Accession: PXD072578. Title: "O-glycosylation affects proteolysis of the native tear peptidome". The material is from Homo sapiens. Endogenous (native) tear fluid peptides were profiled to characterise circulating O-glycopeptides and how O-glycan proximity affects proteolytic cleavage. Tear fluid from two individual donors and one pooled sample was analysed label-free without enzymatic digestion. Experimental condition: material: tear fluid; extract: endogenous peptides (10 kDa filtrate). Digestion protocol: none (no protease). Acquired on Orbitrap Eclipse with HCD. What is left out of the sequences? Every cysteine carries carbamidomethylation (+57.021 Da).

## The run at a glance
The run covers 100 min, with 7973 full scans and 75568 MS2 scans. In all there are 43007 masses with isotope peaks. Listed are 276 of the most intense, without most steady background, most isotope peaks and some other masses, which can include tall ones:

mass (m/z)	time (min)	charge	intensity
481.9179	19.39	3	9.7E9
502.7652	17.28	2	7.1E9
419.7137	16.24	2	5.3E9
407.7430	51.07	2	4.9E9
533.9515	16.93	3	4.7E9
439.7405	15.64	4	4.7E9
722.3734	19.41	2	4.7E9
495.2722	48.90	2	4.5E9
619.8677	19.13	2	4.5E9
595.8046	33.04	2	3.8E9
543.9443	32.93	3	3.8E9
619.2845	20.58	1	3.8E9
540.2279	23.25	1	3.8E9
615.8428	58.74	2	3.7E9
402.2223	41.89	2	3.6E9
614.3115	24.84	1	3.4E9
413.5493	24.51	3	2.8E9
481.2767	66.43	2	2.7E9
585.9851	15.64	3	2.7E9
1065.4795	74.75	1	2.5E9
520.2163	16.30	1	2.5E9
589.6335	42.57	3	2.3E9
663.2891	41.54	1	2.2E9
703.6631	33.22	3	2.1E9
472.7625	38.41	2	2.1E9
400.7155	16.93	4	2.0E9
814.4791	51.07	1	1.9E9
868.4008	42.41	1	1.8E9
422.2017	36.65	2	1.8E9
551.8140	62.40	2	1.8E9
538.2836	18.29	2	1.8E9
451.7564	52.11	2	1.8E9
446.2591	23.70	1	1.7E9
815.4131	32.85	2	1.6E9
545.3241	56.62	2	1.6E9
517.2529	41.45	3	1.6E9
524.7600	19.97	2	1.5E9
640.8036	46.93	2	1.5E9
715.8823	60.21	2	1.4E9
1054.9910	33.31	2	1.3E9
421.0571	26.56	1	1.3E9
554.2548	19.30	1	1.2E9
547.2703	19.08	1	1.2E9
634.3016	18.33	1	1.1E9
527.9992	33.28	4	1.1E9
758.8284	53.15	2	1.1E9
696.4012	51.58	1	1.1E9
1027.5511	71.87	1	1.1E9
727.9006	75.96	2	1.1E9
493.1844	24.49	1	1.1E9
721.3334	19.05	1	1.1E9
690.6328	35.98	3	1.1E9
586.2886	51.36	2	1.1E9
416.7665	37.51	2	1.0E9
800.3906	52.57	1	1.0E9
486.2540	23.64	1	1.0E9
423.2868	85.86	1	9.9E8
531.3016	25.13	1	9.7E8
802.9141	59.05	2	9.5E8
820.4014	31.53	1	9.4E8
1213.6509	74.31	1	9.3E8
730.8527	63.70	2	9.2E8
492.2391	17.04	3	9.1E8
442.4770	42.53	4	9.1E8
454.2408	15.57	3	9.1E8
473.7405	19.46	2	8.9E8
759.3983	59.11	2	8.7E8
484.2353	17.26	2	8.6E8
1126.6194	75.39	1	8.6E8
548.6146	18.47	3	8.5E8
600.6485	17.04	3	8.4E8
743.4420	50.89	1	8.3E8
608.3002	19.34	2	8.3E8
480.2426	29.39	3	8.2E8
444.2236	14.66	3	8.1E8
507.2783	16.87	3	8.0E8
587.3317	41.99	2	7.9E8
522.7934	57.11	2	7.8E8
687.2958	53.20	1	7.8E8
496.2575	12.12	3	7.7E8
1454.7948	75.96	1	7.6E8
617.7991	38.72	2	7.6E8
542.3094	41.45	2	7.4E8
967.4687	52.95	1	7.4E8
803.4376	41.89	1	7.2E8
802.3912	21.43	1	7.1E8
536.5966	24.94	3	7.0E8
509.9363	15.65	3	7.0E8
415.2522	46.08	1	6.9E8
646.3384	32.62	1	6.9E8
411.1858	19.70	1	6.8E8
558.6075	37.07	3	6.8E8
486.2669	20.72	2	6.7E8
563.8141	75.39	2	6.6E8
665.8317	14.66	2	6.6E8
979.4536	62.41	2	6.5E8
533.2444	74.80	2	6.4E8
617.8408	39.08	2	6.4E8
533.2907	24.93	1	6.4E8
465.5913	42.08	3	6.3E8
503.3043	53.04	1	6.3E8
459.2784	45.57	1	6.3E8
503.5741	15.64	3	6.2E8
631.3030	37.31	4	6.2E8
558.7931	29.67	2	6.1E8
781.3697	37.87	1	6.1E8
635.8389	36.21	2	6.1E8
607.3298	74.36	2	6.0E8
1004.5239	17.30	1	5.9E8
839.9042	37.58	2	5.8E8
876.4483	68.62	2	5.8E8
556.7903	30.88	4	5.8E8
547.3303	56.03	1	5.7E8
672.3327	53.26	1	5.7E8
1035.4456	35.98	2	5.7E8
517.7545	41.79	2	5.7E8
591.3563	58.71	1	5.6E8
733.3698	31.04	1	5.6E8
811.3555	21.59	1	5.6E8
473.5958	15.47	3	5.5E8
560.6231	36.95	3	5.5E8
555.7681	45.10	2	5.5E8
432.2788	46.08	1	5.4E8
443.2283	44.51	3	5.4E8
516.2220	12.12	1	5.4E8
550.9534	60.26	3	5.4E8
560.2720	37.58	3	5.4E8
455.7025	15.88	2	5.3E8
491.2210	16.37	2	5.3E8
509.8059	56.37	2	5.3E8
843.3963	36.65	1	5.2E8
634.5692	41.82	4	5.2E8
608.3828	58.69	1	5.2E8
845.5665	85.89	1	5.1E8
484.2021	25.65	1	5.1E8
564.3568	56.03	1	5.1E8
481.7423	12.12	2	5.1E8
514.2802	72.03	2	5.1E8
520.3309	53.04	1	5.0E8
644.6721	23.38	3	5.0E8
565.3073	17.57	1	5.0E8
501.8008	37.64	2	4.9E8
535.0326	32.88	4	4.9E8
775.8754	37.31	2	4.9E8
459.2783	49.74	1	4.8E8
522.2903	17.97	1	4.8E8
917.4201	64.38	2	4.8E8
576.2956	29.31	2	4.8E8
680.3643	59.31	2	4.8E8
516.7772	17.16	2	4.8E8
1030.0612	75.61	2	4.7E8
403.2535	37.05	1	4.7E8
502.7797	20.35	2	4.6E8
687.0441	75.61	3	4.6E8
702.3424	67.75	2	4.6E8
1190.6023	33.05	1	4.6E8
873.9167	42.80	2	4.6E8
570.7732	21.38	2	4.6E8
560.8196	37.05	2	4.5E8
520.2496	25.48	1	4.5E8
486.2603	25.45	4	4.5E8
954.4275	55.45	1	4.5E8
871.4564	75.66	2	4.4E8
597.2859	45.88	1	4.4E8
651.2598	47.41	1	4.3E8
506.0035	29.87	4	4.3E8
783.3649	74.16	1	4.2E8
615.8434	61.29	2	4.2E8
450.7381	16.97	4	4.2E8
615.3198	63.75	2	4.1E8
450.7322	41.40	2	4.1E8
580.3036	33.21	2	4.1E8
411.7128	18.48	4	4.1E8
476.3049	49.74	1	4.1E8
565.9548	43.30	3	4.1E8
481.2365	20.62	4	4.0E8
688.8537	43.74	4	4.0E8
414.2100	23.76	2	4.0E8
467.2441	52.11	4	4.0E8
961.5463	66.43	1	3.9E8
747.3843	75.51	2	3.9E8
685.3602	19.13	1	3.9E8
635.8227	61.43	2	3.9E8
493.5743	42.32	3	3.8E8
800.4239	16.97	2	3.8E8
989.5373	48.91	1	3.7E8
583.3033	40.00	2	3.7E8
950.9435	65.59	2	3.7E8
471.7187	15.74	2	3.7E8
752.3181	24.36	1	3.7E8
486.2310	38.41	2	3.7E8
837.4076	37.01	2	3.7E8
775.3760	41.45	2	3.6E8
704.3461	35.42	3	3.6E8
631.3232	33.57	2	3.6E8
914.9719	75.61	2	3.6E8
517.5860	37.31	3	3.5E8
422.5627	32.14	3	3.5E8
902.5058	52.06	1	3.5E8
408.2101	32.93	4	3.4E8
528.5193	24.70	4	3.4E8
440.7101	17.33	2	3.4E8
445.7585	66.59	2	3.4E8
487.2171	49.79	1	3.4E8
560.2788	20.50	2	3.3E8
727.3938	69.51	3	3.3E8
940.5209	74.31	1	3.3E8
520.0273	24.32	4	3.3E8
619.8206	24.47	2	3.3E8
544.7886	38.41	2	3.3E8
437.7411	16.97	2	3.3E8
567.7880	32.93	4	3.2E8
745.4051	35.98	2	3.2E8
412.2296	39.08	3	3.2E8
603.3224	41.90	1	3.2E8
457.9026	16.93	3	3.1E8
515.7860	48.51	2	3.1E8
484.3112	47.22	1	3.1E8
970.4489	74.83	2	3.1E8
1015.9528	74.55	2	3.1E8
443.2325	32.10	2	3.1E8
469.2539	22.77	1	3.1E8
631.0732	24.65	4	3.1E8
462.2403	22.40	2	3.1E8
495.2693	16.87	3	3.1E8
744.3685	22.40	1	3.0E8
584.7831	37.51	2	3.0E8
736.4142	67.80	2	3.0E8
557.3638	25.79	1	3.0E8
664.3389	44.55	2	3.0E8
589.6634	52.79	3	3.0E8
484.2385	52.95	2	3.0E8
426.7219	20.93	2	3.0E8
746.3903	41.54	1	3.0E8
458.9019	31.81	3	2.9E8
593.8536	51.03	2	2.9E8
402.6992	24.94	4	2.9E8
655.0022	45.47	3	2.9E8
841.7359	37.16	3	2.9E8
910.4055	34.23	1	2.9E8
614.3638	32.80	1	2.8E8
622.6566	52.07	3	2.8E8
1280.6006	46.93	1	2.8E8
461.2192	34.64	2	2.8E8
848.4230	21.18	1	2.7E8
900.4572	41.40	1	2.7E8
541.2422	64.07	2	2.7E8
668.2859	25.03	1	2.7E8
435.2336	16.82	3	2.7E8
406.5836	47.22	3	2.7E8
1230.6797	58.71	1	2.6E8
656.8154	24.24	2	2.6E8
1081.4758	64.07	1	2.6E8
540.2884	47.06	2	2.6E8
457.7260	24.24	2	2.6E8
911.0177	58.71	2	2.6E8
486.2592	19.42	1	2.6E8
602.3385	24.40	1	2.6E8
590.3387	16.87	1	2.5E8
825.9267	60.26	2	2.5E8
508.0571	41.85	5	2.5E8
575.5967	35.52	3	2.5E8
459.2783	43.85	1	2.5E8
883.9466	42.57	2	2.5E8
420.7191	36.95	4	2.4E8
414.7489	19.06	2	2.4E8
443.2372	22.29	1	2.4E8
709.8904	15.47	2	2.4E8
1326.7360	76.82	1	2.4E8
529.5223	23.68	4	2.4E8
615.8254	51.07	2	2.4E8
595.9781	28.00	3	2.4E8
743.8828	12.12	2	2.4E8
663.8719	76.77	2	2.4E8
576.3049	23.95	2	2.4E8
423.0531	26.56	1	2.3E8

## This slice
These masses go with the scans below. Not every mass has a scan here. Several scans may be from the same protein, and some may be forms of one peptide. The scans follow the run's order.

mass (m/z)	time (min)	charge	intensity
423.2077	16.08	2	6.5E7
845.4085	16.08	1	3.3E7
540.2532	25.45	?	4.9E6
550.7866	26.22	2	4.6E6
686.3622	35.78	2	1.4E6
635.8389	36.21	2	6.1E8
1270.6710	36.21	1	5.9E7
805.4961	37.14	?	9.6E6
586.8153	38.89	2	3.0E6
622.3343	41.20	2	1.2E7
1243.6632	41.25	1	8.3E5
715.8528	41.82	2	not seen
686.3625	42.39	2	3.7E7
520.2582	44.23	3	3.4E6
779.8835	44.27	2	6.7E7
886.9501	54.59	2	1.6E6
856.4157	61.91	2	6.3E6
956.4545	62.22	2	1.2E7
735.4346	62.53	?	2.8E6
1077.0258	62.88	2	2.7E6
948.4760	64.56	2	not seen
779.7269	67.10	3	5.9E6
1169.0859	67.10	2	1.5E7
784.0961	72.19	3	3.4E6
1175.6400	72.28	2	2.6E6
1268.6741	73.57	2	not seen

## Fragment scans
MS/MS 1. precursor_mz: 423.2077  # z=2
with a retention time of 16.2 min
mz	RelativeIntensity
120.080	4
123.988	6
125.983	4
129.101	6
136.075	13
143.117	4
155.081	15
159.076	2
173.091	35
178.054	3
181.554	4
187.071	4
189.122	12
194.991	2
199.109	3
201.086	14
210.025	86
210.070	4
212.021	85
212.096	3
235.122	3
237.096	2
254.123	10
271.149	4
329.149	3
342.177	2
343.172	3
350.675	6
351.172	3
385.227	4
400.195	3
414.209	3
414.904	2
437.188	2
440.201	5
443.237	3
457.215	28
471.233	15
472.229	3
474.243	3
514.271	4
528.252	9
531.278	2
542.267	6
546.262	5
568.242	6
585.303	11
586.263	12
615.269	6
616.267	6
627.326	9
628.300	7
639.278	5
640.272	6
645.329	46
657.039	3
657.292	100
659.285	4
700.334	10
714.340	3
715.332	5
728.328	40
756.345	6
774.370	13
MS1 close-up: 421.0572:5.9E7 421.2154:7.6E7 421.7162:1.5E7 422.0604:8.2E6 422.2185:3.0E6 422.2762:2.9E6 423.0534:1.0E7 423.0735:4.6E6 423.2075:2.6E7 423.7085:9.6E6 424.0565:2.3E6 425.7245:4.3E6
Plausible peptides: {"AENRADAV": "98%"}
Peaks accounted for: 657.292 b6; 645.329 y6; 728.328 b7; 173.091 a2; 457.215 internal-NRAD; 471.233 b4; 201.086 b2; 774.370 y7; 189.122 y2; 700.334 a7; 628.300 y6-NH3; 542.267 b5; 640.272 b6-NH3; 639.278 b6-H2O; 514.271 a5; 271.149 internal-NR; 187.071 internal-AD; 443.237 a4; 329.149 b6++; 400.195 internal-ENR; 414.209 internal-RADA; 343.172 internal-RAD; 159.076 internal-AD-CO

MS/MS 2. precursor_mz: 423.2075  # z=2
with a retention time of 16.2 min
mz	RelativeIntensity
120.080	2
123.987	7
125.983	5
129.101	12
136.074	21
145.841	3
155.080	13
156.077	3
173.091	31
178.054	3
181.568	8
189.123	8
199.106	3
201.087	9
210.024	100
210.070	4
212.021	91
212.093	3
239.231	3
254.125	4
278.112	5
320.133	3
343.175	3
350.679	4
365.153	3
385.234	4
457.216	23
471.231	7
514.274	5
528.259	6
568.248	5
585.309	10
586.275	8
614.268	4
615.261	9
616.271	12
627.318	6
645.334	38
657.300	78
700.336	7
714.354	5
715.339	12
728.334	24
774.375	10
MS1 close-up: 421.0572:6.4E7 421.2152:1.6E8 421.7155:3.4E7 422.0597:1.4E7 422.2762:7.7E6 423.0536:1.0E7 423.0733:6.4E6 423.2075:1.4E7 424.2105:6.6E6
The same precursor as scan 1 and at about the same time. Shared peaks include that scan's b2, b4, b6, b7, y2, y6 and y7.
Plausible peptides: {"AENRADAV": "95%"}
Peaks accounted for: 657.300 b6; 645.334 y6; 173.091 a2; 728.334 b7; 457.216 internal-NRAD; 774.375 y7; 201.087 b2; 189.123 y2; 471.231 b4; 700.336 a7; 627.318 y6-H2O; 343.175 internal-RAD

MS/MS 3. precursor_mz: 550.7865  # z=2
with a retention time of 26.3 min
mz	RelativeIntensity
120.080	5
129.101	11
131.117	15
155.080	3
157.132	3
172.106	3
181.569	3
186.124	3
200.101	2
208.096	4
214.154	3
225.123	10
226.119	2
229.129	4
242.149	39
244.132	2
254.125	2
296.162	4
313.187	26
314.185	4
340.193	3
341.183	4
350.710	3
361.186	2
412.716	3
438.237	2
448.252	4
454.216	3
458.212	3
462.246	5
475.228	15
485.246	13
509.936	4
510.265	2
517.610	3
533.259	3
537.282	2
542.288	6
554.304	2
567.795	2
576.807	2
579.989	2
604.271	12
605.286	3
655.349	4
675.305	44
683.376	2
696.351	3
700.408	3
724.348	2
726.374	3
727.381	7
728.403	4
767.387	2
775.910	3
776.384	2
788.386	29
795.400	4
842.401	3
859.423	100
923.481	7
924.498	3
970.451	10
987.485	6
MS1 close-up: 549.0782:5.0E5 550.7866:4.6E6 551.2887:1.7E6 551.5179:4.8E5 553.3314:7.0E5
Plausible peptides: {"IQAIAENRAD": "99%"}
Peaks accounted for: 859.423 y8; 675.305 y6; 242.149 b2; 788.386 y7; 313.187 b3; 475.228 y4; 485.246 y9-H2O++; 604.271 y5; 225.123 b2-NH3; 970.451 y9-NH3; 987.485 y9; 296.162 b3-NH3; 214.154 a2; 842.401 y8-NH3; 172.106 internal-QA-CO; 200.101 internal-QA; 361.186 y3

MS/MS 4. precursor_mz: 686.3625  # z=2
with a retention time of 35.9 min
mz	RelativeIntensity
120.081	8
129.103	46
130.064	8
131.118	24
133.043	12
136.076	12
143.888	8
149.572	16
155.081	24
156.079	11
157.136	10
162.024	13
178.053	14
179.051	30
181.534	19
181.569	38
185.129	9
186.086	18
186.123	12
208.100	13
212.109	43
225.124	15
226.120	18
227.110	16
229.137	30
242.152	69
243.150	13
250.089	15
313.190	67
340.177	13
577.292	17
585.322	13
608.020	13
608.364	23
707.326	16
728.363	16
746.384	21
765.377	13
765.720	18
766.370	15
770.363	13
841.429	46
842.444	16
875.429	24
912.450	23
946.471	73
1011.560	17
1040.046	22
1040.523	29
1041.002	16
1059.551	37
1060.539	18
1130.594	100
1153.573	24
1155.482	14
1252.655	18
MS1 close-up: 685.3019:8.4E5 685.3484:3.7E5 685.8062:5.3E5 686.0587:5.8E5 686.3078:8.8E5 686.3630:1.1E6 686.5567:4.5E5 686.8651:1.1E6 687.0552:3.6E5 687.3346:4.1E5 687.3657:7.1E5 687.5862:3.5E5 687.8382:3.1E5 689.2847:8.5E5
Relative to scan 3, this peptide measures about 271.15 Da heavier. The peaks in common include scan 3's b2 and b3. Shifted by that mass: that scan's y4 to 746.384 (y7 here), y5 to 875.429 (y8 here), y6 to 946.471 (y9 here), y7 to 1059.551 (y10 here), y8 to 1130.594 (y11 here).
Plausible peptides: {"IQAIAENRADAVT": "99%"}
Peaks accounted for: 1130.594 y11; 946.471 y9; 242.152 b2; 313.190 b3; 1059.551 y10; 875.429 y8; 746.384 y7; 1252.655 b12; 728.363 y7-H2O; 225.124 b2-NH3

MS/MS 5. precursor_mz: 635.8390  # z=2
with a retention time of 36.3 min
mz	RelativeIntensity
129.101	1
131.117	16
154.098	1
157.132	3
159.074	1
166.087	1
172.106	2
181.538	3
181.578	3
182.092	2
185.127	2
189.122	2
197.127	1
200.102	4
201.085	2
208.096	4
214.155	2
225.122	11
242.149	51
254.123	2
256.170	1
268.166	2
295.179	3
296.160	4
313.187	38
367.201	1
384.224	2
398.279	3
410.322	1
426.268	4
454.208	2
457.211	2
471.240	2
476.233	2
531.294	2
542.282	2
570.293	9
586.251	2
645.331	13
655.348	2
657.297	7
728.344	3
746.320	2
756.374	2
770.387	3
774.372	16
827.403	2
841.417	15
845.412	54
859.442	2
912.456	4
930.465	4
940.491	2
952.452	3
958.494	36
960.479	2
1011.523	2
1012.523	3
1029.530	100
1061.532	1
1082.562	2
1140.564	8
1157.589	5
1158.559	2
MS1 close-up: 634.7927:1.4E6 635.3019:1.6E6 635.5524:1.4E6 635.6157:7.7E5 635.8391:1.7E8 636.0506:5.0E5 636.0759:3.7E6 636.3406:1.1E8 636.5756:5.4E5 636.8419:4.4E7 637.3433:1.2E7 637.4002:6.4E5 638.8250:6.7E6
Against scan 4, the neutral mass is about 101.05 Da lighter. Recurring here: that scan's b2 and b3. Shifted by that mass: that scan's y7 to 645.331 (y6 here), y8 to 774.372 (y7 here), y9 to 845.412 (y8 here), y10 to 958.494 (y9 here), y11 to 1029.530 (y10 here).
Plausible peptides: {"IQAIAENRADAV": "99%"}
Peaks accounted for: 1029.530 y10; 845.412 y8; 242.149 b2; 313.187 b3; 958.494 y9; 774.372 y7; 645.331 y6; 225.122 b2-NH3; 570.293 y11-H2O++; 1140.564 y11-NH3; 1157.589 y11; 200.102 internal-QA; 426.268 b4; 296.160 b3-NH3; 1012.523 y10-H2O M+1; 295.179 b3-H2O; 157.132 internal-AI-CO; 1011.523 y10-H2O; 172.106 internal-QA-CO; 189.122 y2; 1082.562 b10; 185.127 internal-AI; 214.155 a2; 384.224 internal-QAIA; 457.211 internal-NRAD; 471.240 y9-NH3++; 827.403 y8-H2O; 201.085 internal-AE; 940.491 y9-H2O; 531.294 y5

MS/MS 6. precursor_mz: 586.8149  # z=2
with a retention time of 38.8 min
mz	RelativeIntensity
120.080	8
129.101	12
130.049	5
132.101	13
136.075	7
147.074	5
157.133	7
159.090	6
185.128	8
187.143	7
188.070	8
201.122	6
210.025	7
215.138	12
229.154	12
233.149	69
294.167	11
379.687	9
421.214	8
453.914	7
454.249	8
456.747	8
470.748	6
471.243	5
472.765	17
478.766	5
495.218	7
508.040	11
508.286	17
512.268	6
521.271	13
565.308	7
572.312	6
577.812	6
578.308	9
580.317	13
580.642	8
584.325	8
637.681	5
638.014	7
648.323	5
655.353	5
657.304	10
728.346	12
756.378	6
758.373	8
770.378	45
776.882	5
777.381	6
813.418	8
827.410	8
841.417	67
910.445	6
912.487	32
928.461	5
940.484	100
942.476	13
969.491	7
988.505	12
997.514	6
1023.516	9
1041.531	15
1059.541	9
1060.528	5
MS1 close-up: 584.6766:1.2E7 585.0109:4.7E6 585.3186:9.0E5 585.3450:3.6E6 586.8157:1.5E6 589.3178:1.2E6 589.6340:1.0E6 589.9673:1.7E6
Plausible peptides: {"IAENRADAVTL": "99%"}
Peaks accounted for: 940.484 b9; 233.149 y2; 841.417 b8; 770.378 b7; 912.487 a9; 1041.531 b10; 132.101 y1; 521.271 b10++; 988.505 y9; 215.138 y2-H2O; 1059.541 y10; 578.308 parent-NH3++; 1023.516 b10-H2O; 813.418 a8; 421.214 b8++; 185.128 b2; 157.133 a2; 512.268 b10-H2O++; 577.812 parent-H2O++; 201.122 internal-VT; 470.748 b9++; 655.353 b6

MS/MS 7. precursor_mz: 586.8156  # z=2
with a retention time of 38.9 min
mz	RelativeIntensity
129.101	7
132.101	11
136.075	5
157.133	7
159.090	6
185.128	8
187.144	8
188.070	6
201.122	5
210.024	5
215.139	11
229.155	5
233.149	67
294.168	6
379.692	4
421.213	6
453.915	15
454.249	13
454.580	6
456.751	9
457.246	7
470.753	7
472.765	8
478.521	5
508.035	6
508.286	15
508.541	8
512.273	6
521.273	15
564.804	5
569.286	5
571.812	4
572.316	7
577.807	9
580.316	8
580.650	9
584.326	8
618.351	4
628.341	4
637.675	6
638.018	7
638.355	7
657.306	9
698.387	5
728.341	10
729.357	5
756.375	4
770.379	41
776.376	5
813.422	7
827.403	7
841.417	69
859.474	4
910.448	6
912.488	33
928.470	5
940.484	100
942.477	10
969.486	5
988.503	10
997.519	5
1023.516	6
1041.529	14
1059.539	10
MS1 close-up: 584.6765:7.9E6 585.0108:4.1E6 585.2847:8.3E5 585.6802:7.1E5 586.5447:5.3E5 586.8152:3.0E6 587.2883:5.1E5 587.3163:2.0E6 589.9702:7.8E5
The same precursor as scan 6 and at about the same time. The peaks in common include that scan's b9, b9++, b10, b10++, y1, y2, y9 and y10.
Plausible peptides: {"IAENRADAVTL": "99%"}
Peaks accounted for: 940.484 b9; 841.417 b8; 233.149 y2; 770.379 b7; 912.488 a9; 521.273 b10++; 1041.529 b10; 132.101 y1; 215.139 y2-H2O; 988.503 y9; 1059.539 y10; 577.807 parent-H2O++; 185.128 b2; 157.133 a2; 470.753 b9++; 813.422 a8; 512.273 b10-H2O++; 1023.516 b10-H2O; 421.213 b8++; 201.122 internal-VT; 859.474 y8

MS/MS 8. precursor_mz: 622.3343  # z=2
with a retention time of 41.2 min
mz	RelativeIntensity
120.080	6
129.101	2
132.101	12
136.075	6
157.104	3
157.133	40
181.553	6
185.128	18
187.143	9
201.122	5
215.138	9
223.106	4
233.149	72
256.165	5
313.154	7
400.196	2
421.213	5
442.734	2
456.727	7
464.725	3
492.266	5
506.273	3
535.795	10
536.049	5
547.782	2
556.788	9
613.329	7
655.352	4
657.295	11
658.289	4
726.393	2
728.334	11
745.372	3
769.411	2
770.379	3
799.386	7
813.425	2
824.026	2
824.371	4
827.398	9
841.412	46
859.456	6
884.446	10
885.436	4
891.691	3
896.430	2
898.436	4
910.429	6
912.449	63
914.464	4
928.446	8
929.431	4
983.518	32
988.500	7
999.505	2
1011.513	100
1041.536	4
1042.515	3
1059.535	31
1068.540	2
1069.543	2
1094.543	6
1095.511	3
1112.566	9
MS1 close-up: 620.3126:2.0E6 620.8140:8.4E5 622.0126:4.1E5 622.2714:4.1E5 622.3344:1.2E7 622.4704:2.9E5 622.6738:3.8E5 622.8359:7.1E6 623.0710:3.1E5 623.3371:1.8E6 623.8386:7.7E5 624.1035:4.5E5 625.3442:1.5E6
Compared with scan 7, the neutral mass is about 71.04 Da heavier. The peaks in common include that scan's y1, y2, y8, y9 and y10. Shifted by that mass, divided by the ion's charge: scan 7's b2 to 256.165 (b3 here), b7 to 841.412 (b8 here), b8 to 912.449 (b9 here), b8++ to 456.727 (b9++ here), b9 to 1011.513 (b10 here).
Plausible peptides: {"AIAENRADAVTL": "99%"}
Peaks accounted for: 1011.513 b10; 233.149 y2; 912.449 b9; 841.412 b8; 157.133 a2; 983.518 a10; 1059.535 y10; 185.128 b2; 132.101 y1; 215.138 y2-H2O; 556.788 b11++; 1112.566 b11; 456.727 b9++; 613.329 parent-H2O++; 988.500 y9; 859.456 y8; 1094.543 b11-H2O; 201.122 internal-VT; 421.213 b8++; 256.165 b3; 655.352 b6; 1041.536 y10-H2O; 506.273 b10++; 1042.515 y10-NH3; 547.782 b11-H2O++; 400.196 internal-ENR; 726.393 b7

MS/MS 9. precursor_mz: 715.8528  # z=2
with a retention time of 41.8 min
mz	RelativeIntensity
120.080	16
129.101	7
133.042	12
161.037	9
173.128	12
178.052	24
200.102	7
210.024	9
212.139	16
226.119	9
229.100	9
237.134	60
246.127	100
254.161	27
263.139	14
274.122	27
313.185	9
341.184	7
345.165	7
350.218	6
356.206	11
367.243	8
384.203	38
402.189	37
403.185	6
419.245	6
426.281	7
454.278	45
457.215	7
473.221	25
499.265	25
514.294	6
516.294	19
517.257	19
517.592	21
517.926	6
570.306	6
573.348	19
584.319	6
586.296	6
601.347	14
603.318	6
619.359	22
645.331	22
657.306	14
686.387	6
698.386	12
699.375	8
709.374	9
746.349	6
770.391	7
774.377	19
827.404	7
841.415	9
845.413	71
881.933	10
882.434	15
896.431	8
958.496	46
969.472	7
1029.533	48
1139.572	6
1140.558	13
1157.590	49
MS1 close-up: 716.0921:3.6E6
Against scan 5, this peptide measures about 160.03 Da heavier. The peaks in common include that scan's y6, y7, y8, y9, y10 and y11. Shifted by that mass: that scan's b3 to 473.221 (b4 here), b4 to 586.296 (b5 here).
Plausible peptides: {"CIQAIAENRADAV": "99%"}
Peaks accounted for: 246.127 a2; 845.413 y8; 1157.590 y11; 1029.533 y10; 958.496 y9; 274.122 b2; 473.221 b4; 645.331 y6; 774.377 y7; 1140.558 y11-NH3; 133.042 a1; 313.185 internal-IQA; 457.215 internal-NRAD; 200.102 internal-QA; 827.404 y8-H2O; 586.296 b5; 1139.572 y11-H2O

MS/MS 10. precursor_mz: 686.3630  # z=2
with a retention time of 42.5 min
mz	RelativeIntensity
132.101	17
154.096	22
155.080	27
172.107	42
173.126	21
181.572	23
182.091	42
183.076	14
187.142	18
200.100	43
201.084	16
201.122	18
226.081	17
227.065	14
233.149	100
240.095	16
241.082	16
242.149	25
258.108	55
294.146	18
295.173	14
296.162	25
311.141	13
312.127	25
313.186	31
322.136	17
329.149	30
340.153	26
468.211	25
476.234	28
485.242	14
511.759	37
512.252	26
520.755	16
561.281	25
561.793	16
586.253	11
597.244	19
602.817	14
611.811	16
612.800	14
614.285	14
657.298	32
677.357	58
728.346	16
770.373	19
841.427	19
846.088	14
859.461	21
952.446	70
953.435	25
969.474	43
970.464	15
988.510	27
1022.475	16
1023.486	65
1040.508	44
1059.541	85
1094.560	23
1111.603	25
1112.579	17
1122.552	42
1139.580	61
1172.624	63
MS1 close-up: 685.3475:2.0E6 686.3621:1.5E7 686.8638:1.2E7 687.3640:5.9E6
Against scan 8, the neutral mass is about 128.06 Da heavier. The peaks in common include scan 8's y1, y2, y8, y9 and y10. Shifted by that mass, divided by the ion's charge: scan 8's b2 to 313.186 (b3 here), b8 to 969.474 (b9 here), b8++ to 485.242 (b9++ here), b9 to 1040.508 (b10 here), b9++ to 520.755 (b10++ here).
Plausible peptides: {"QAIAENRADAVTL": "99%"}
Peaks accounted for: 233.149 y2; 1059.541 y10; 952.446 b9-NH3; 1023.486 b10-NH3; 1172.624 y11; 1139.580 b11; 677.357 parent-H2O++; 258.108 internal-ADA; 1040.508 b10; 200.100 b2; 969.474 b9; 182.091 b2-H2O; 172.107 a2; 1122.552 b11-NH3; 511.759 b10-H2O++; 313.186 b3; 476.234 b9-H2O++; 988.510 y9; 512.252 b10-NH3++; 561.281 b11-H2O++; 296.162 b3-NH3; 859.461 y8; 173.126 internal-VT-CO; 201.122 internal-VT; 132.101 y1; 611.811 b12-H2O++; 201.084 internal-AE; 520.755 b10++; 183.076 b2-NH3; 485.242 b9++; 295.173 b3-H2O

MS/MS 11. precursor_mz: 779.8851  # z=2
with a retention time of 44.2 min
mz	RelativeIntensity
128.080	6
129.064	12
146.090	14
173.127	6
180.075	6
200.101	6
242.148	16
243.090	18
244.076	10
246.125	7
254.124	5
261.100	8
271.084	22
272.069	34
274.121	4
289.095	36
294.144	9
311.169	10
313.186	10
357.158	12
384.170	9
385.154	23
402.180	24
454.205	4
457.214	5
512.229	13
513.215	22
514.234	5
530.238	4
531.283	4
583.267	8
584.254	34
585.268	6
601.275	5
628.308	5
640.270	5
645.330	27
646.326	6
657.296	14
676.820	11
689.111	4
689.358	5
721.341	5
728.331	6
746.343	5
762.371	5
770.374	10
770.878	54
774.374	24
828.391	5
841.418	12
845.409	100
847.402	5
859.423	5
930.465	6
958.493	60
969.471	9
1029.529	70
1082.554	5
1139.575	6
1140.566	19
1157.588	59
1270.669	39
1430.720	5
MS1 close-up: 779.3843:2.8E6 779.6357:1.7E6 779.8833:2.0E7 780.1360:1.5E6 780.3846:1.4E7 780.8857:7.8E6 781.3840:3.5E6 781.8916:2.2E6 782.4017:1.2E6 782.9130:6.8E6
Relative to scan 9, this peptide measures about 128.06 Da heavier. Shared peaks include scan 9's y6, y7, y8, y9, y10 and y11. Moved by the same mass: scan 9's b2 to 402.180 (b3 here), b4 to 601.275 (b5 here).
Plausible peptides: {"QCIQAIAENRADAV": "99%"}
Peaks accounted for: 845.409 y8; 1029.529 y10; 958.493 y9; 1157.588 y11; 770.878 parent-H2O++; 1270.669 y12; 289.095 b2; 584.254 b5-NH3; 272.069 b2-NH3; 645.330 y6; 774.374 y7; 402.180 b3; 385.154 b3-NH3; 513.215 b4-NH3; 271.084 b2-H2O; 1140.566 y11-NH3; 242.148 internal-IQ; 512.229 b4-H2O; 676.820 b12-H2O++; 313.186 internal-IQA; 384.170 b3-H2O; 583.267 b5-H2O; 261.100 a2; 246.125 internal-CI-CO; 1139.575 y11-H2O; 200.101 internal-QA; 457.214 internal-NRAD; 721.341 b13++; 628.308 b11++; 601.275 b5; 828.391 y8-NH3; 530.238 b4; 274.121 internal-CI; 531.283 y5

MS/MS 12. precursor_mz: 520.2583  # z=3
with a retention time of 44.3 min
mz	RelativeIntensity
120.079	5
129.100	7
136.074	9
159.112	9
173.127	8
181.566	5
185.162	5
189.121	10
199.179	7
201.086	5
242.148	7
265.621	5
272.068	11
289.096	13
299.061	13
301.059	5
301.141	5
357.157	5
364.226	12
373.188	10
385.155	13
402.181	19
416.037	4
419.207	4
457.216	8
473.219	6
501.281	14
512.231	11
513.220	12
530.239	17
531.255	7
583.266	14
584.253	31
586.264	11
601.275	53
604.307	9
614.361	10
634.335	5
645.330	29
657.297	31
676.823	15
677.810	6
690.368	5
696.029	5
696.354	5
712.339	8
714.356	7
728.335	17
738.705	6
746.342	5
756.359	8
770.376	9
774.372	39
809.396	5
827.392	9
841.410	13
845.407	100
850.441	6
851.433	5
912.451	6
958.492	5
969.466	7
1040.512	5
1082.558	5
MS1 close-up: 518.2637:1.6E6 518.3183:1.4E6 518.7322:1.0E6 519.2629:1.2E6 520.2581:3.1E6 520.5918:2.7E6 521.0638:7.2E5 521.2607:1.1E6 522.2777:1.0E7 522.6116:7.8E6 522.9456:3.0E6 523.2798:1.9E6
Same neutral mass as scan 11, in a different charge state and at about the same time. Recurring here: that scan's b2, b3, b4, b5, y6, y7, y8 and y9.
Plausible peptides: {"QCIQAIAENRADAV": "99%"}
Peaks accounted for: 845.407 y8; 601.275 b5; 774.372 y7; 584.253 b5-NH3; 645.330 y6; 402.181 b3; 530.239 b4; 676.823 b12-H2O++; 583.266 b5-H2O; 289.096 b2; 385.155 b3-NH3; 512.231 b4-H2O; 272.068 b2-NH3; 189.121 y2; 827.392 y8-H2O; 457.216 internal-NRAD; 712.339 b13-H2O++; 756.359 y7-H2O; 242.148 internal-IQ; 714.356 b6; 473.219 internal-CIQA; 696.354 b6-H2O; 958.492 y9; 201.086 internal-AE

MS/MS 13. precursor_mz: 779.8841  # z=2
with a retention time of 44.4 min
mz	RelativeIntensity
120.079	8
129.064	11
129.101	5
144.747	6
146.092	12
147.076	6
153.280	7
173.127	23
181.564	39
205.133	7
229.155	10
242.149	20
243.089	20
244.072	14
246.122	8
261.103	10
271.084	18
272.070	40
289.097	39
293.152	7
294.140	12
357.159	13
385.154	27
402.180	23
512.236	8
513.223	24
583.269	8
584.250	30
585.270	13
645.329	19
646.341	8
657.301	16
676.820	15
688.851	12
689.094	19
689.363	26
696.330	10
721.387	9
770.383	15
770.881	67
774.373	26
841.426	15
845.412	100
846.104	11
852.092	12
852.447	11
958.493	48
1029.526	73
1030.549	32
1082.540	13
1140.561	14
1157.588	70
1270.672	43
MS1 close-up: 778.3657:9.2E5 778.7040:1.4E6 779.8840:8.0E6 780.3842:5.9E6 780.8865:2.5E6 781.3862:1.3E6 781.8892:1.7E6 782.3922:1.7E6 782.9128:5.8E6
Same neutral mass as scan 12, in a different charge state and at about the same time. Recurring here: that scan's b2, b3, y6, y7, y8 and y9.
Plausible peptides: {"QCIQAIAENRADAV": "99%"}
Peaks accounted for: 845.412 y8; 1029.526 y10; 1157.588 y11; 770.881 parent-H2O++; 958.493 y9; 1270.672 y12; 272.070 b2-NH3; 289.097 b2; 584.250 b5-NH3; 385.154 b3-NH3; 774.373 y7; 402.180 b3; 242.149 internal-IQ; 645.329 y6; 271.084 b2-H2O; 676.820 b12-H2O++; 1140.561 y11-NH3; 261.103 a2; 583.269 b5-H2O

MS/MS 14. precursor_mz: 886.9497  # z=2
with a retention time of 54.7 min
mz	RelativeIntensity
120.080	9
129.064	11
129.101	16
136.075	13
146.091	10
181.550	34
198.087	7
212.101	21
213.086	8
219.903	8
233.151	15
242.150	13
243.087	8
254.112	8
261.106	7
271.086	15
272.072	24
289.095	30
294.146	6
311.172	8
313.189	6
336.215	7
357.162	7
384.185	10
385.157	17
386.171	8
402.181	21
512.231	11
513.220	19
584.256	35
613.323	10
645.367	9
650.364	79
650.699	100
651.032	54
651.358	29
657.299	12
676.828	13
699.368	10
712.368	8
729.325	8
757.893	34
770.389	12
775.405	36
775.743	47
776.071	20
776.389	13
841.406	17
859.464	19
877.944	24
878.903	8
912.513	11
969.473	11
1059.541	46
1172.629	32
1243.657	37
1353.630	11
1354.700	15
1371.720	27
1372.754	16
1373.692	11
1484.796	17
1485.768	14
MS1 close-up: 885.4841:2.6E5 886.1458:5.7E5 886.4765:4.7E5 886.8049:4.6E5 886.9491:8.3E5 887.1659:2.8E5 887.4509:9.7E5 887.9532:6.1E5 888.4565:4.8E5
Against scan 11, this peptide measures about 214.13 Da heavier. Shared peaks include that scan's b2 and b3. Moved by the same mass: that scan's y6 to 859.464 (y8 here), y8 to 1059.541 (y10 here), y9 to 1172.629 (y11 here), y10 to 1243.657 (y12 here), y11 to 1371.720 (y13 here).
Plausible peptides: {"QCIQAIAENRADAVTL": "90%"}
Peaks accounted for: 1059.541 y10; 1243.657 y12; 584.256 b5-NH3; 1172.629 y11; 289.095 b2; 1371.720 y13; 272.072 b2-NH3; 877.944 parent-H2O++; 402.181 b3; 513.220 b4-NH3; 859.464 y8; 385.157 b3-NH3; 1484.796 y14; 271.086 b2-H2O; 233.151 y2; 1354.700 y13-NH3; 676.828 b12-H2O++; 1353.630 b12-NH3; 512.231 b4-H2O; 613.323 y12-H2O++; 261.106 a2; 313.189 internal-IQA

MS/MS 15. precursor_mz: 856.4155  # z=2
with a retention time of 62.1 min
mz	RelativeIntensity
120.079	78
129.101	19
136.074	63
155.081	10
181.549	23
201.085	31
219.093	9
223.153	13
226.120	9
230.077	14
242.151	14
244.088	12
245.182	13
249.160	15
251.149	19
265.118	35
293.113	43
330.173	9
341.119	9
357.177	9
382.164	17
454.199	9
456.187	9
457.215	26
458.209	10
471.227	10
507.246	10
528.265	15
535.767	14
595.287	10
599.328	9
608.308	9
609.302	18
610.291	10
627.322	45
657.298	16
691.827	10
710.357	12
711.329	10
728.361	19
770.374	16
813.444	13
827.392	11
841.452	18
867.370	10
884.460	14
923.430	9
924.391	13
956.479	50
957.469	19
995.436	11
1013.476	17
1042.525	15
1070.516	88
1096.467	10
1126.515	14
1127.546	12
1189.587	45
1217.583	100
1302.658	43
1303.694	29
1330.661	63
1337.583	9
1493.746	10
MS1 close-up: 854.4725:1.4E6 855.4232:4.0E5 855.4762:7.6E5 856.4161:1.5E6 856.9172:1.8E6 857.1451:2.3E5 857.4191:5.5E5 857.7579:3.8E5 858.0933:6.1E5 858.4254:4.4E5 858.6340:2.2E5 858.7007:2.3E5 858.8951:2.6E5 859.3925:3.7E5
Plausible peptides: {"NRADAVTLDGGFIYEA": "99%"}
Peaks accounted for: 1217.583 b12; 1070.516 b11; 120.079 imm. F; 1330.661 b13; 136.074 imm. Y; 956.479 b9; 627.322 b6; 293.113 internal-YE; 265.118 internal-YE-CO; 201.085 y2-H2O; 457.215 b4; 728.361 b7; 841.452 b8; 609.302 b12++; 382.164 y3; 1042.525 a11; 535.767 b11++; 230.077 internal-DGG; 710.357 b7-H2O; 1493.746 b14; 711.329 b7-NH3; 507.246 b10++; 610.291 b6-NH3; 599.328 a6; 357.177 internal-ADAV

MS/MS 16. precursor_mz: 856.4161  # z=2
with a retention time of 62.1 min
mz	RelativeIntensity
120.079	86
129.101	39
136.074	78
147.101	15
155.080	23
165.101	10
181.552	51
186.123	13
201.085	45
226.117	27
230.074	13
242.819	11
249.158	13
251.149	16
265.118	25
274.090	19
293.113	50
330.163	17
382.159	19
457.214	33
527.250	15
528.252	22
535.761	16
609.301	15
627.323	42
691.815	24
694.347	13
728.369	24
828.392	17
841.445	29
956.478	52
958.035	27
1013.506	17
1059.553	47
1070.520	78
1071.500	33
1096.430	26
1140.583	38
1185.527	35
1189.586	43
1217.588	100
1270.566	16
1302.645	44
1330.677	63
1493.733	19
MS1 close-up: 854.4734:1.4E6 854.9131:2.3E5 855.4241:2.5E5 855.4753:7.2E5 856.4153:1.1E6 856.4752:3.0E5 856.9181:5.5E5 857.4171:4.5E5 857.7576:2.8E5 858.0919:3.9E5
Same precursor as scan 15 and at about the same time. Shared peaks include that scan's b9, b11, b11++, b12, b12++, b13, b14 and y3.
Plausible peptides: {"NRADAVTLDGGFIYEA": "99%"}
Peaks accounted for: 1217.588 b12; 120.079 imm. F; 1070.520 b11; 136.074 imm. Y; 1330.677 b13; 956.478 b9; 293.113 internal-YE; 201.085 y2-H2O; 1189.586 a12; 627.323 b6; 457.214 b4; 841.445 b8; 265.118 internal-YE-CO; 728.369 b7; 528.252 b5; 382.159 y3; 1493.733 b14; 1013.506 b10; 330.163 internal-TLD; 535.761 b11++; 609.301 b12++; 527.250 b11-NH3++

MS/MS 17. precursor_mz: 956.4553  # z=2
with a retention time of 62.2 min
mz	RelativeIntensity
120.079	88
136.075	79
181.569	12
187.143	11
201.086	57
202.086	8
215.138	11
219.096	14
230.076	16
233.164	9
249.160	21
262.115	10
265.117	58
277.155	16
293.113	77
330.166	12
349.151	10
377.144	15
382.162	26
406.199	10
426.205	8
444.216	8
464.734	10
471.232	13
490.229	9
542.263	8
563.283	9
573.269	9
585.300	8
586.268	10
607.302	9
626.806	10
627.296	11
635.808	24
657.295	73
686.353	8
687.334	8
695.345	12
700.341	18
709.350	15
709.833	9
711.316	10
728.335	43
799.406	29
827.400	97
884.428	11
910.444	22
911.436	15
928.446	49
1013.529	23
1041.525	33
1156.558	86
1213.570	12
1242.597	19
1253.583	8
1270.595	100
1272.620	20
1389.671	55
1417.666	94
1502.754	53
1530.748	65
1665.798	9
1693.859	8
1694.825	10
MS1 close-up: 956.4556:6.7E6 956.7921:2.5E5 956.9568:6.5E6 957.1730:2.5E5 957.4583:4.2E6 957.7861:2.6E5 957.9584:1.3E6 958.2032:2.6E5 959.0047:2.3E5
Compared with scan 16, the neutral mass is about 200.08 Da heavier. Recurring here: scan 16's y3. Shifted by that mass: that scan's b4 to 657.295 (b6 here), b5 to 728.335 (b7 here), b6 to 827.400 (b8 here), b7 to 928.446 (b9 here), b8 to 1041.525 (b10 here).
Plausible peptides: {"AENRADAVTLDGGFIYEA": "99%"}
Peaks accounted for: 1270.595 b13; 827.400 b8; 1417.666 b14; 120.079 imm. F; 1156.558 b11; 136.075 imm. Y; 293.113 internal-YE; 657.295 b6; 1530.748 b15; 265.117 internal-YE-CO; 201.086 b2; 1389.671 a14; 1502.754 a15; 928.446 b9; 728.335 b7; 1041.525 b10; 799.406 y15++; 382.162 y3; 635.808 b13++; 910.444 b9-H2O; 249.160 internal-IY-CO; 700.341 b14-H2O++; 277.155 internal-IY; 230.076 internal-DGG; 709.350 b14++; 377.144 internal-DGGF; 911.436 b9-NH3; 219.096 y2; 471.232 b4; 1213.570 b12; 330.166 internal-TLD; 187.143 internal-TL-CO; 627.296 b13-NH3++; 215.138 internal-TL; 1694.825 y16-NH3; 711.316 b7-NH3; 406.199 internal-IYE; 464.734 b9++; 626.806 b13-H2O++; 607.302 b12++; 542.263 b5; 1253.583 b13-NH3

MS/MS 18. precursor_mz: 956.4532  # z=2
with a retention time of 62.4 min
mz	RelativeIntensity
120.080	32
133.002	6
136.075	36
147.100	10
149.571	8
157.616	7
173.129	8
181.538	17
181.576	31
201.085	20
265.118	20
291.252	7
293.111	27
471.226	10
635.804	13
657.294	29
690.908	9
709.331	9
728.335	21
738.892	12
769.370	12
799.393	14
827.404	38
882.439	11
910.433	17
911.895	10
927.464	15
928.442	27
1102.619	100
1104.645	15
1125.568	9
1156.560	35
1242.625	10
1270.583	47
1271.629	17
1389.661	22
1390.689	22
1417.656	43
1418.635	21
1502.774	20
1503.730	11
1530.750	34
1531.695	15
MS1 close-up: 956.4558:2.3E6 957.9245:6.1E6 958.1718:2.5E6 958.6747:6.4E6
The same precursor as scan 17 and at about the same time. Recurring here: that scan's b8, b9, b11, b13, b13++, b14, b15 and y15++.
Plausible peptides: {"AENRADAVTLDGGFIYEA": "99%"}
Peaks accounted for: 1270.583 b13; 1417.656 b14; 827.404 b8; 136.075 imm. Y; 1156.560 b11; 1530.750 b15; 120.080 imm. F; 657.294 b6; 293.111 internal-YE; 928.442 b9; 1389.661 a14; 728.335 b7; 265.118 internal-YE-CO; 201.085 b2; 910.433 b9-H2O; 799.393 y15++; 635.804 b13++; 471.226 b4; 709.331 b14++

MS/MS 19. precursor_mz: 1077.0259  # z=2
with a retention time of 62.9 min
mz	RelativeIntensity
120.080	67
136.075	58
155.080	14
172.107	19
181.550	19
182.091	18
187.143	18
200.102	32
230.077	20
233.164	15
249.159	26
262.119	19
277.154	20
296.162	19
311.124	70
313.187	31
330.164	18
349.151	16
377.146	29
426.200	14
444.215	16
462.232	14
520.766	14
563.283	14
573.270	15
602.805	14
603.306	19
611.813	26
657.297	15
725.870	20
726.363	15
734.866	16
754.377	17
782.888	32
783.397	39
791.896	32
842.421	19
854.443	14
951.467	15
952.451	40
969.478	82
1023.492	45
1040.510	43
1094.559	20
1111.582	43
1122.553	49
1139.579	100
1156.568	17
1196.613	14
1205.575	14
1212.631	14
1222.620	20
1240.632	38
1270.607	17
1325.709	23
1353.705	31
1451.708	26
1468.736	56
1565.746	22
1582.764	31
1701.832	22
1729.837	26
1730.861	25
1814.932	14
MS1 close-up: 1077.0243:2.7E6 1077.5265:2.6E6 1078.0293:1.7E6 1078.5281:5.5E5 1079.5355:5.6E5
Relative to scan 10, the neutral mass is about 781.33 Da heavier. The peaks in common include scan 10's b2, b3, b9, b10, b10++ and b11.
Plausible peptides: {"QAIAENRADAVTLDGGFIYE": "99%"}
Peaks accounted for: 1139.579 b11; 969.478 b9; 311.124 y2; 120.080 imm. F; 136.075 imm. Y; 1468.736 b14; 1122.553 b11-NH3; 1023.492 b10-NH3; 1040.510 b10; 1111.582 a11; 952.451 b9-NH3; 783.397 b7; 1240.632 b12; 782.888 b16-H2O++; 791.896 b16++; 200.102 b2; 1582.764 b16; 313.187 b3; 1353.705 b13; 377.146 internal-DGGF; 249.159 internal-IY-CO; 1451.708 b14-NH3; 611.813 b12-H2O++; 1729.837 b17; 1325.709 a13; 1565.746 b16-NH3; 277.154 internal-IY; 725.870 b14-H2O++; 1222.620 b12-H2O; 230.077 internal-DGG; 172.107 a2; 296.162 b3-NH3; 262.119 internal-GGF; 182.091 b2-H2O; 330.164 internal-TLD; 754.377 b15-H2O++; 734.866 b14++; 951.467 b9-H2O; 726.363 b14-NH3++; 1212.631 a12; 520.766 b10++; 854.443 b8

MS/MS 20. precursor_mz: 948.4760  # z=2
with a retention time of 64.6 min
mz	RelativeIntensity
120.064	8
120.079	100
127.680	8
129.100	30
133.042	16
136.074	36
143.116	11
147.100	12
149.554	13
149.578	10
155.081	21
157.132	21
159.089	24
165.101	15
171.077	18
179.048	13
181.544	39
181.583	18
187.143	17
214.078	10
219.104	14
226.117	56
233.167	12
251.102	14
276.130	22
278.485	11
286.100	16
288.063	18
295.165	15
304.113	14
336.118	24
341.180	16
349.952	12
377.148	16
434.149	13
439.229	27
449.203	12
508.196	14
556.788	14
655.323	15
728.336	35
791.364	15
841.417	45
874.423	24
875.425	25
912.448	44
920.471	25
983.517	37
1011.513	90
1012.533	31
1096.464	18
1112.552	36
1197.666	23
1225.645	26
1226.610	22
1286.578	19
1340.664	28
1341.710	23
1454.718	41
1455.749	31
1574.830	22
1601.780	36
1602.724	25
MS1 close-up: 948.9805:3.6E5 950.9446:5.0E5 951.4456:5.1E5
Relative to scan 8, this peptide measures about 652.28 Da heavier. Shared peaks include that scan's b8, b9, b10, b11 and b11++.
Plausible peptides: {"AIAENRADAVTLDGGFIY": "90%"}
Peaks accounted for: 120.079 imm. F; 1011.513 b10; 841.417 b8; 912.448 b9; 1454.718 b15; 983.517 a10; 136.074 imm. Y; 1112.552 b11; 1601.780 b16; 1340.664 b13; 1225.645 b12; 157.132 a2; 295.165 y2; 556.788 b11++

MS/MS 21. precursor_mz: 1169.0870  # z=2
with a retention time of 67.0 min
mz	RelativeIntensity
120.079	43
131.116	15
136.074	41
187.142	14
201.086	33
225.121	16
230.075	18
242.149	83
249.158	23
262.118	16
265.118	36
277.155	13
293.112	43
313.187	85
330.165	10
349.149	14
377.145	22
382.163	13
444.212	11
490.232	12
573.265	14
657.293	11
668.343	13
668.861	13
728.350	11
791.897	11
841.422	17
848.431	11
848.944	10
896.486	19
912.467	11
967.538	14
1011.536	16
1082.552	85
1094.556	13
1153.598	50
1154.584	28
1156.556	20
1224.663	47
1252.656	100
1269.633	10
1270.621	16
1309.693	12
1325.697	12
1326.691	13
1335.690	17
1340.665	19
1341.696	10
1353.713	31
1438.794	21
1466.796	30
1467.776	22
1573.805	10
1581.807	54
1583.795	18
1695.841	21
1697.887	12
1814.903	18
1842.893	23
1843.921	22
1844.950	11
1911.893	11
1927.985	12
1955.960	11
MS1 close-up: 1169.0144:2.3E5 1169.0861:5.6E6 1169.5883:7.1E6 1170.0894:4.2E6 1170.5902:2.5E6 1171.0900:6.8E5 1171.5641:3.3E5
Relative to scan 17, this peptide measures about 425.26 Da heavier. The peaks in common include scan 17's y3. Moved by the same mass: scan 17's b4 to 896.486 (b8 here), b5 to 967.538 (b9 here), b6 to 1082.552 (b10 here), b7 to 1153.598 (b11 here), b8 to 1252.656 (b12 here).
Plausible peptides: {"IQAIAENRADAVTLDGGFIYEA": "99%"}
Peaks accounted for: 1252.656 b12; 1082.552 b10; 313.187 b3; 242.149 b2; 1581.807 b15; 1153.598 b11; 1224.663 a12; 293.112 internal-YE; 120.079 imm. F; 136.074 imm. Y; 265.118 internal-YE-CO; 201.086 y2-H2O; 1353.713 b13; 1466.796 b14; 249.158 internal-IY-CO; 1842.893 b18; 377.145 internal-DGGF; 1695.841 b17; 1438.794 a14; 896.486 b8; 230.075 internal-DGG; 1335.690 b13-H2O; 262.118 internal-GGF; 225.121 b2-NH3; 967.538 b9; 668.343 b13-H2O++; 277.155 internal-IY; 382.163 y3; 848.431 b17++; 1911.893 y18; 330.165 internal-TLD

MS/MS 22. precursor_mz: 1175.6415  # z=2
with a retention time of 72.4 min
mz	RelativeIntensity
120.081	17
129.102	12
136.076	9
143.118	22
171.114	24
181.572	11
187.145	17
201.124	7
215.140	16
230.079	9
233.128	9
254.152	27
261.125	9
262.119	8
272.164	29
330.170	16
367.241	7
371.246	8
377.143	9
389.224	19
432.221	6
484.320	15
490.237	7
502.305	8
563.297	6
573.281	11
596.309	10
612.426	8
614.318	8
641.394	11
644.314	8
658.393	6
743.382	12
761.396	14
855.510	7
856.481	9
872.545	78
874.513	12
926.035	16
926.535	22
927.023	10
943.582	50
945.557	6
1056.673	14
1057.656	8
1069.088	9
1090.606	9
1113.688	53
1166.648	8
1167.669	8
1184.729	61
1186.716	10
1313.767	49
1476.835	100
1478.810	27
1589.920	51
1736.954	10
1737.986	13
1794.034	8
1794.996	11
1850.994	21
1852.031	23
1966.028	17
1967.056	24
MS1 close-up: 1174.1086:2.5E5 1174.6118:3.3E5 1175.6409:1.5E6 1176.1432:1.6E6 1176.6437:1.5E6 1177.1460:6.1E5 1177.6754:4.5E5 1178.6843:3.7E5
Plausible peptides: {"AVTLDGGFIYEAGLAPYKLRPV": "99%"}
Peaks accounted for: 1476.835 y13; 872.545 y7; 1184.729 y11; 1113.688 y10; 1589.920 y14; 943.582 y8; 1313.767 y12; 272.164 b3; 254.152 b3-H2O; 171.114 b2; 143.118 a2; 926.535 y8-NH3; 1850.994 y17; 389.224 internal-PYK; 120.081 imm. F; 1966.028 y18; 330.170 internal-TLD; 215.140 y2; 926.035 y17++; 484.320 y4; 761.396 b8; 1056.673 y9; 743.382 b8-H2O; 596.309 b7-H2O; 1736.954 y15; 261.125 internal-PY; 856.481 b9-H2O; 230.079 internal-DGG; 1090.606 y20++; 136.076 imm. Y; 371.246 y3; 1166.648 parent-H2O++; 262.119 internal-GGF; 614.318 b7; 612.426 y5; 502.305 internal-PYKL; 1794.034 y16; 367.241 b4-H2O; 855.510 y7-NH3; 201.124 internal-VT

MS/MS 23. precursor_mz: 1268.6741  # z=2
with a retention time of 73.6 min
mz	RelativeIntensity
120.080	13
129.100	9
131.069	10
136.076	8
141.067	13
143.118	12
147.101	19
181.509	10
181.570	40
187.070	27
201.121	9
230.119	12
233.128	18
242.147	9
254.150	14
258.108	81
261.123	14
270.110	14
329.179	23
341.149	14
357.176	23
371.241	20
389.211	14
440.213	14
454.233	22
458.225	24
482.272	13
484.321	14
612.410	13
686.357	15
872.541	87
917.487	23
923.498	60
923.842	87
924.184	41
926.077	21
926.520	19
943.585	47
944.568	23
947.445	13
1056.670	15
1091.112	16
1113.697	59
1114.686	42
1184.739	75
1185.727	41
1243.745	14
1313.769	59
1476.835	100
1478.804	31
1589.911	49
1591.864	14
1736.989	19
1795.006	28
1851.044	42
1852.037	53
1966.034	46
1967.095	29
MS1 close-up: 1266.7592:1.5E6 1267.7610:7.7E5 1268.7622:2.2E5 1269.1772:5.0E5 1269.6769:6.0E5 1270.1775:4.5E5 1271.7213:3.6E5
Compared with scan 22, this peptide measures about 186.07 Da heavier. The peaks in common include scan 22's y8, y9, y10, y12, y13, y14, y15 and y18. Shifted by that mass: scan 22's b2 to 357.176 (b4 here), b3 to 458.225 (b5 here), b8 to 947.445 (b10 here).
Plausible peptides: {"ADAVTLDGGFIYEAGLAPYKLRPV": "99%"}
Peaks accounted for: 1476.835 y13; 872.541 y7; 258.108 b3; 1313.769 y12; 1113.697 y10; 1852.037 y17 M+1; 1589.911 y14; 943.585 y8; 1966.034 y18; 1851.044 y17; 187.070 b2; 458.225 b5; 917.487 y17-NH3++; 357.176 b4; 371.241 y3; 1736.989 y15; 233.128 internal-PY-CO; 1056.670 y9; 484.321 y4; 440.213 b5-H2O; 261.123 internal-PY; 120.080 imm. F; 947.445 b10; 612.410 y5; 136.076 imm. Y

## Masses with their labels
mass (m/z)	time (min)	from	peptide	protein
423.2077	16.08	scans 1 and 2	AENRADAV	LTF
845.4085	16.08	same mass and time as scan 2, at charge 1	AENRADAV	LTF
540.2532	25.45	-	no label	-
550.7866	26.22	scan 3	IQAIAENRAD	LTF
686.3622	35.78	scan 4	IQAIAENRADAVT	LTF
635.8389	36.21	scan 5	IQAIAENRADAV	LTF
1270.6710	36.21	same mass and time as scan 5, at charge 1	IQAIAENRADAV	LTF
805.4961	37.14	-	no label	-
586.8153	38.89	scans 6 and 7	IAENRADAVTL	LTF
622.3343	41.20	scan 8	AIAENRADAVTL	LTF
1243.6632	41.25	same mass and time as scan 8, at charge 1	AIAENRADAVTL	LTF
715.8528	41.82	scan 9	CIQAIAENRADAV	LTF
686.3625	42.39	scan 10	QAIAENRADAVTL	LTF
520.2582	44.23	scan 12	QCIQAIAENRADAV	LTF
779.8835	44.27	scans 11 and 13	QCIQAIAENRADAV	LTF
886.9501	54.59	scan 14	QCIQAIAENRADAVTL	LTF
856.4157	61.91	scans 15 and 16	NRADAVTLDGGFIYEA	LTF
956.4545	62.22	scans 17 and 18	AENRADAVTLDGGFIYEA	LTF
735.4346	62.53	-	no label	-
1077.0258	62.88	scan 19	QAIAENRADAVTLDGGFIYE	LTF
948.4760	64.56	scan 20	AIAENRADAVTLDGGFIY	LTF
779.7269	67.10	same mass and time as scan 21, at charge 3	IQAIAENRADAVTLDGGFIYEA	LTF
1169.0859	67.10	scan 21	IQAIAENRADAVTLDGGFIYEA	LTF
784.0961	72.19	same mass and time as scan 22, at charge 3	AVTLDGGFIYEAGLAPYKLRPV	LTF
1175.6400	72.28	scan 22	AVTLDGGFIYEAGLAPYKLRPV	LTF
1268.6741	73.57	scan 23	ADAVTLDGGFIYEAGLAPYKLRPV	LTF

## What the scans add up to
- Scans 1, 2, 3, 4, 5, 6, 7, 8, 9, 10, 11, 12, 13, 14, 15, 16, 17, 18, 19, 20, 21, 22 and 23: 17 peptides of Lactotransferrin (LTF, P02788). These scans cover residues 63-96 of its 710 residues.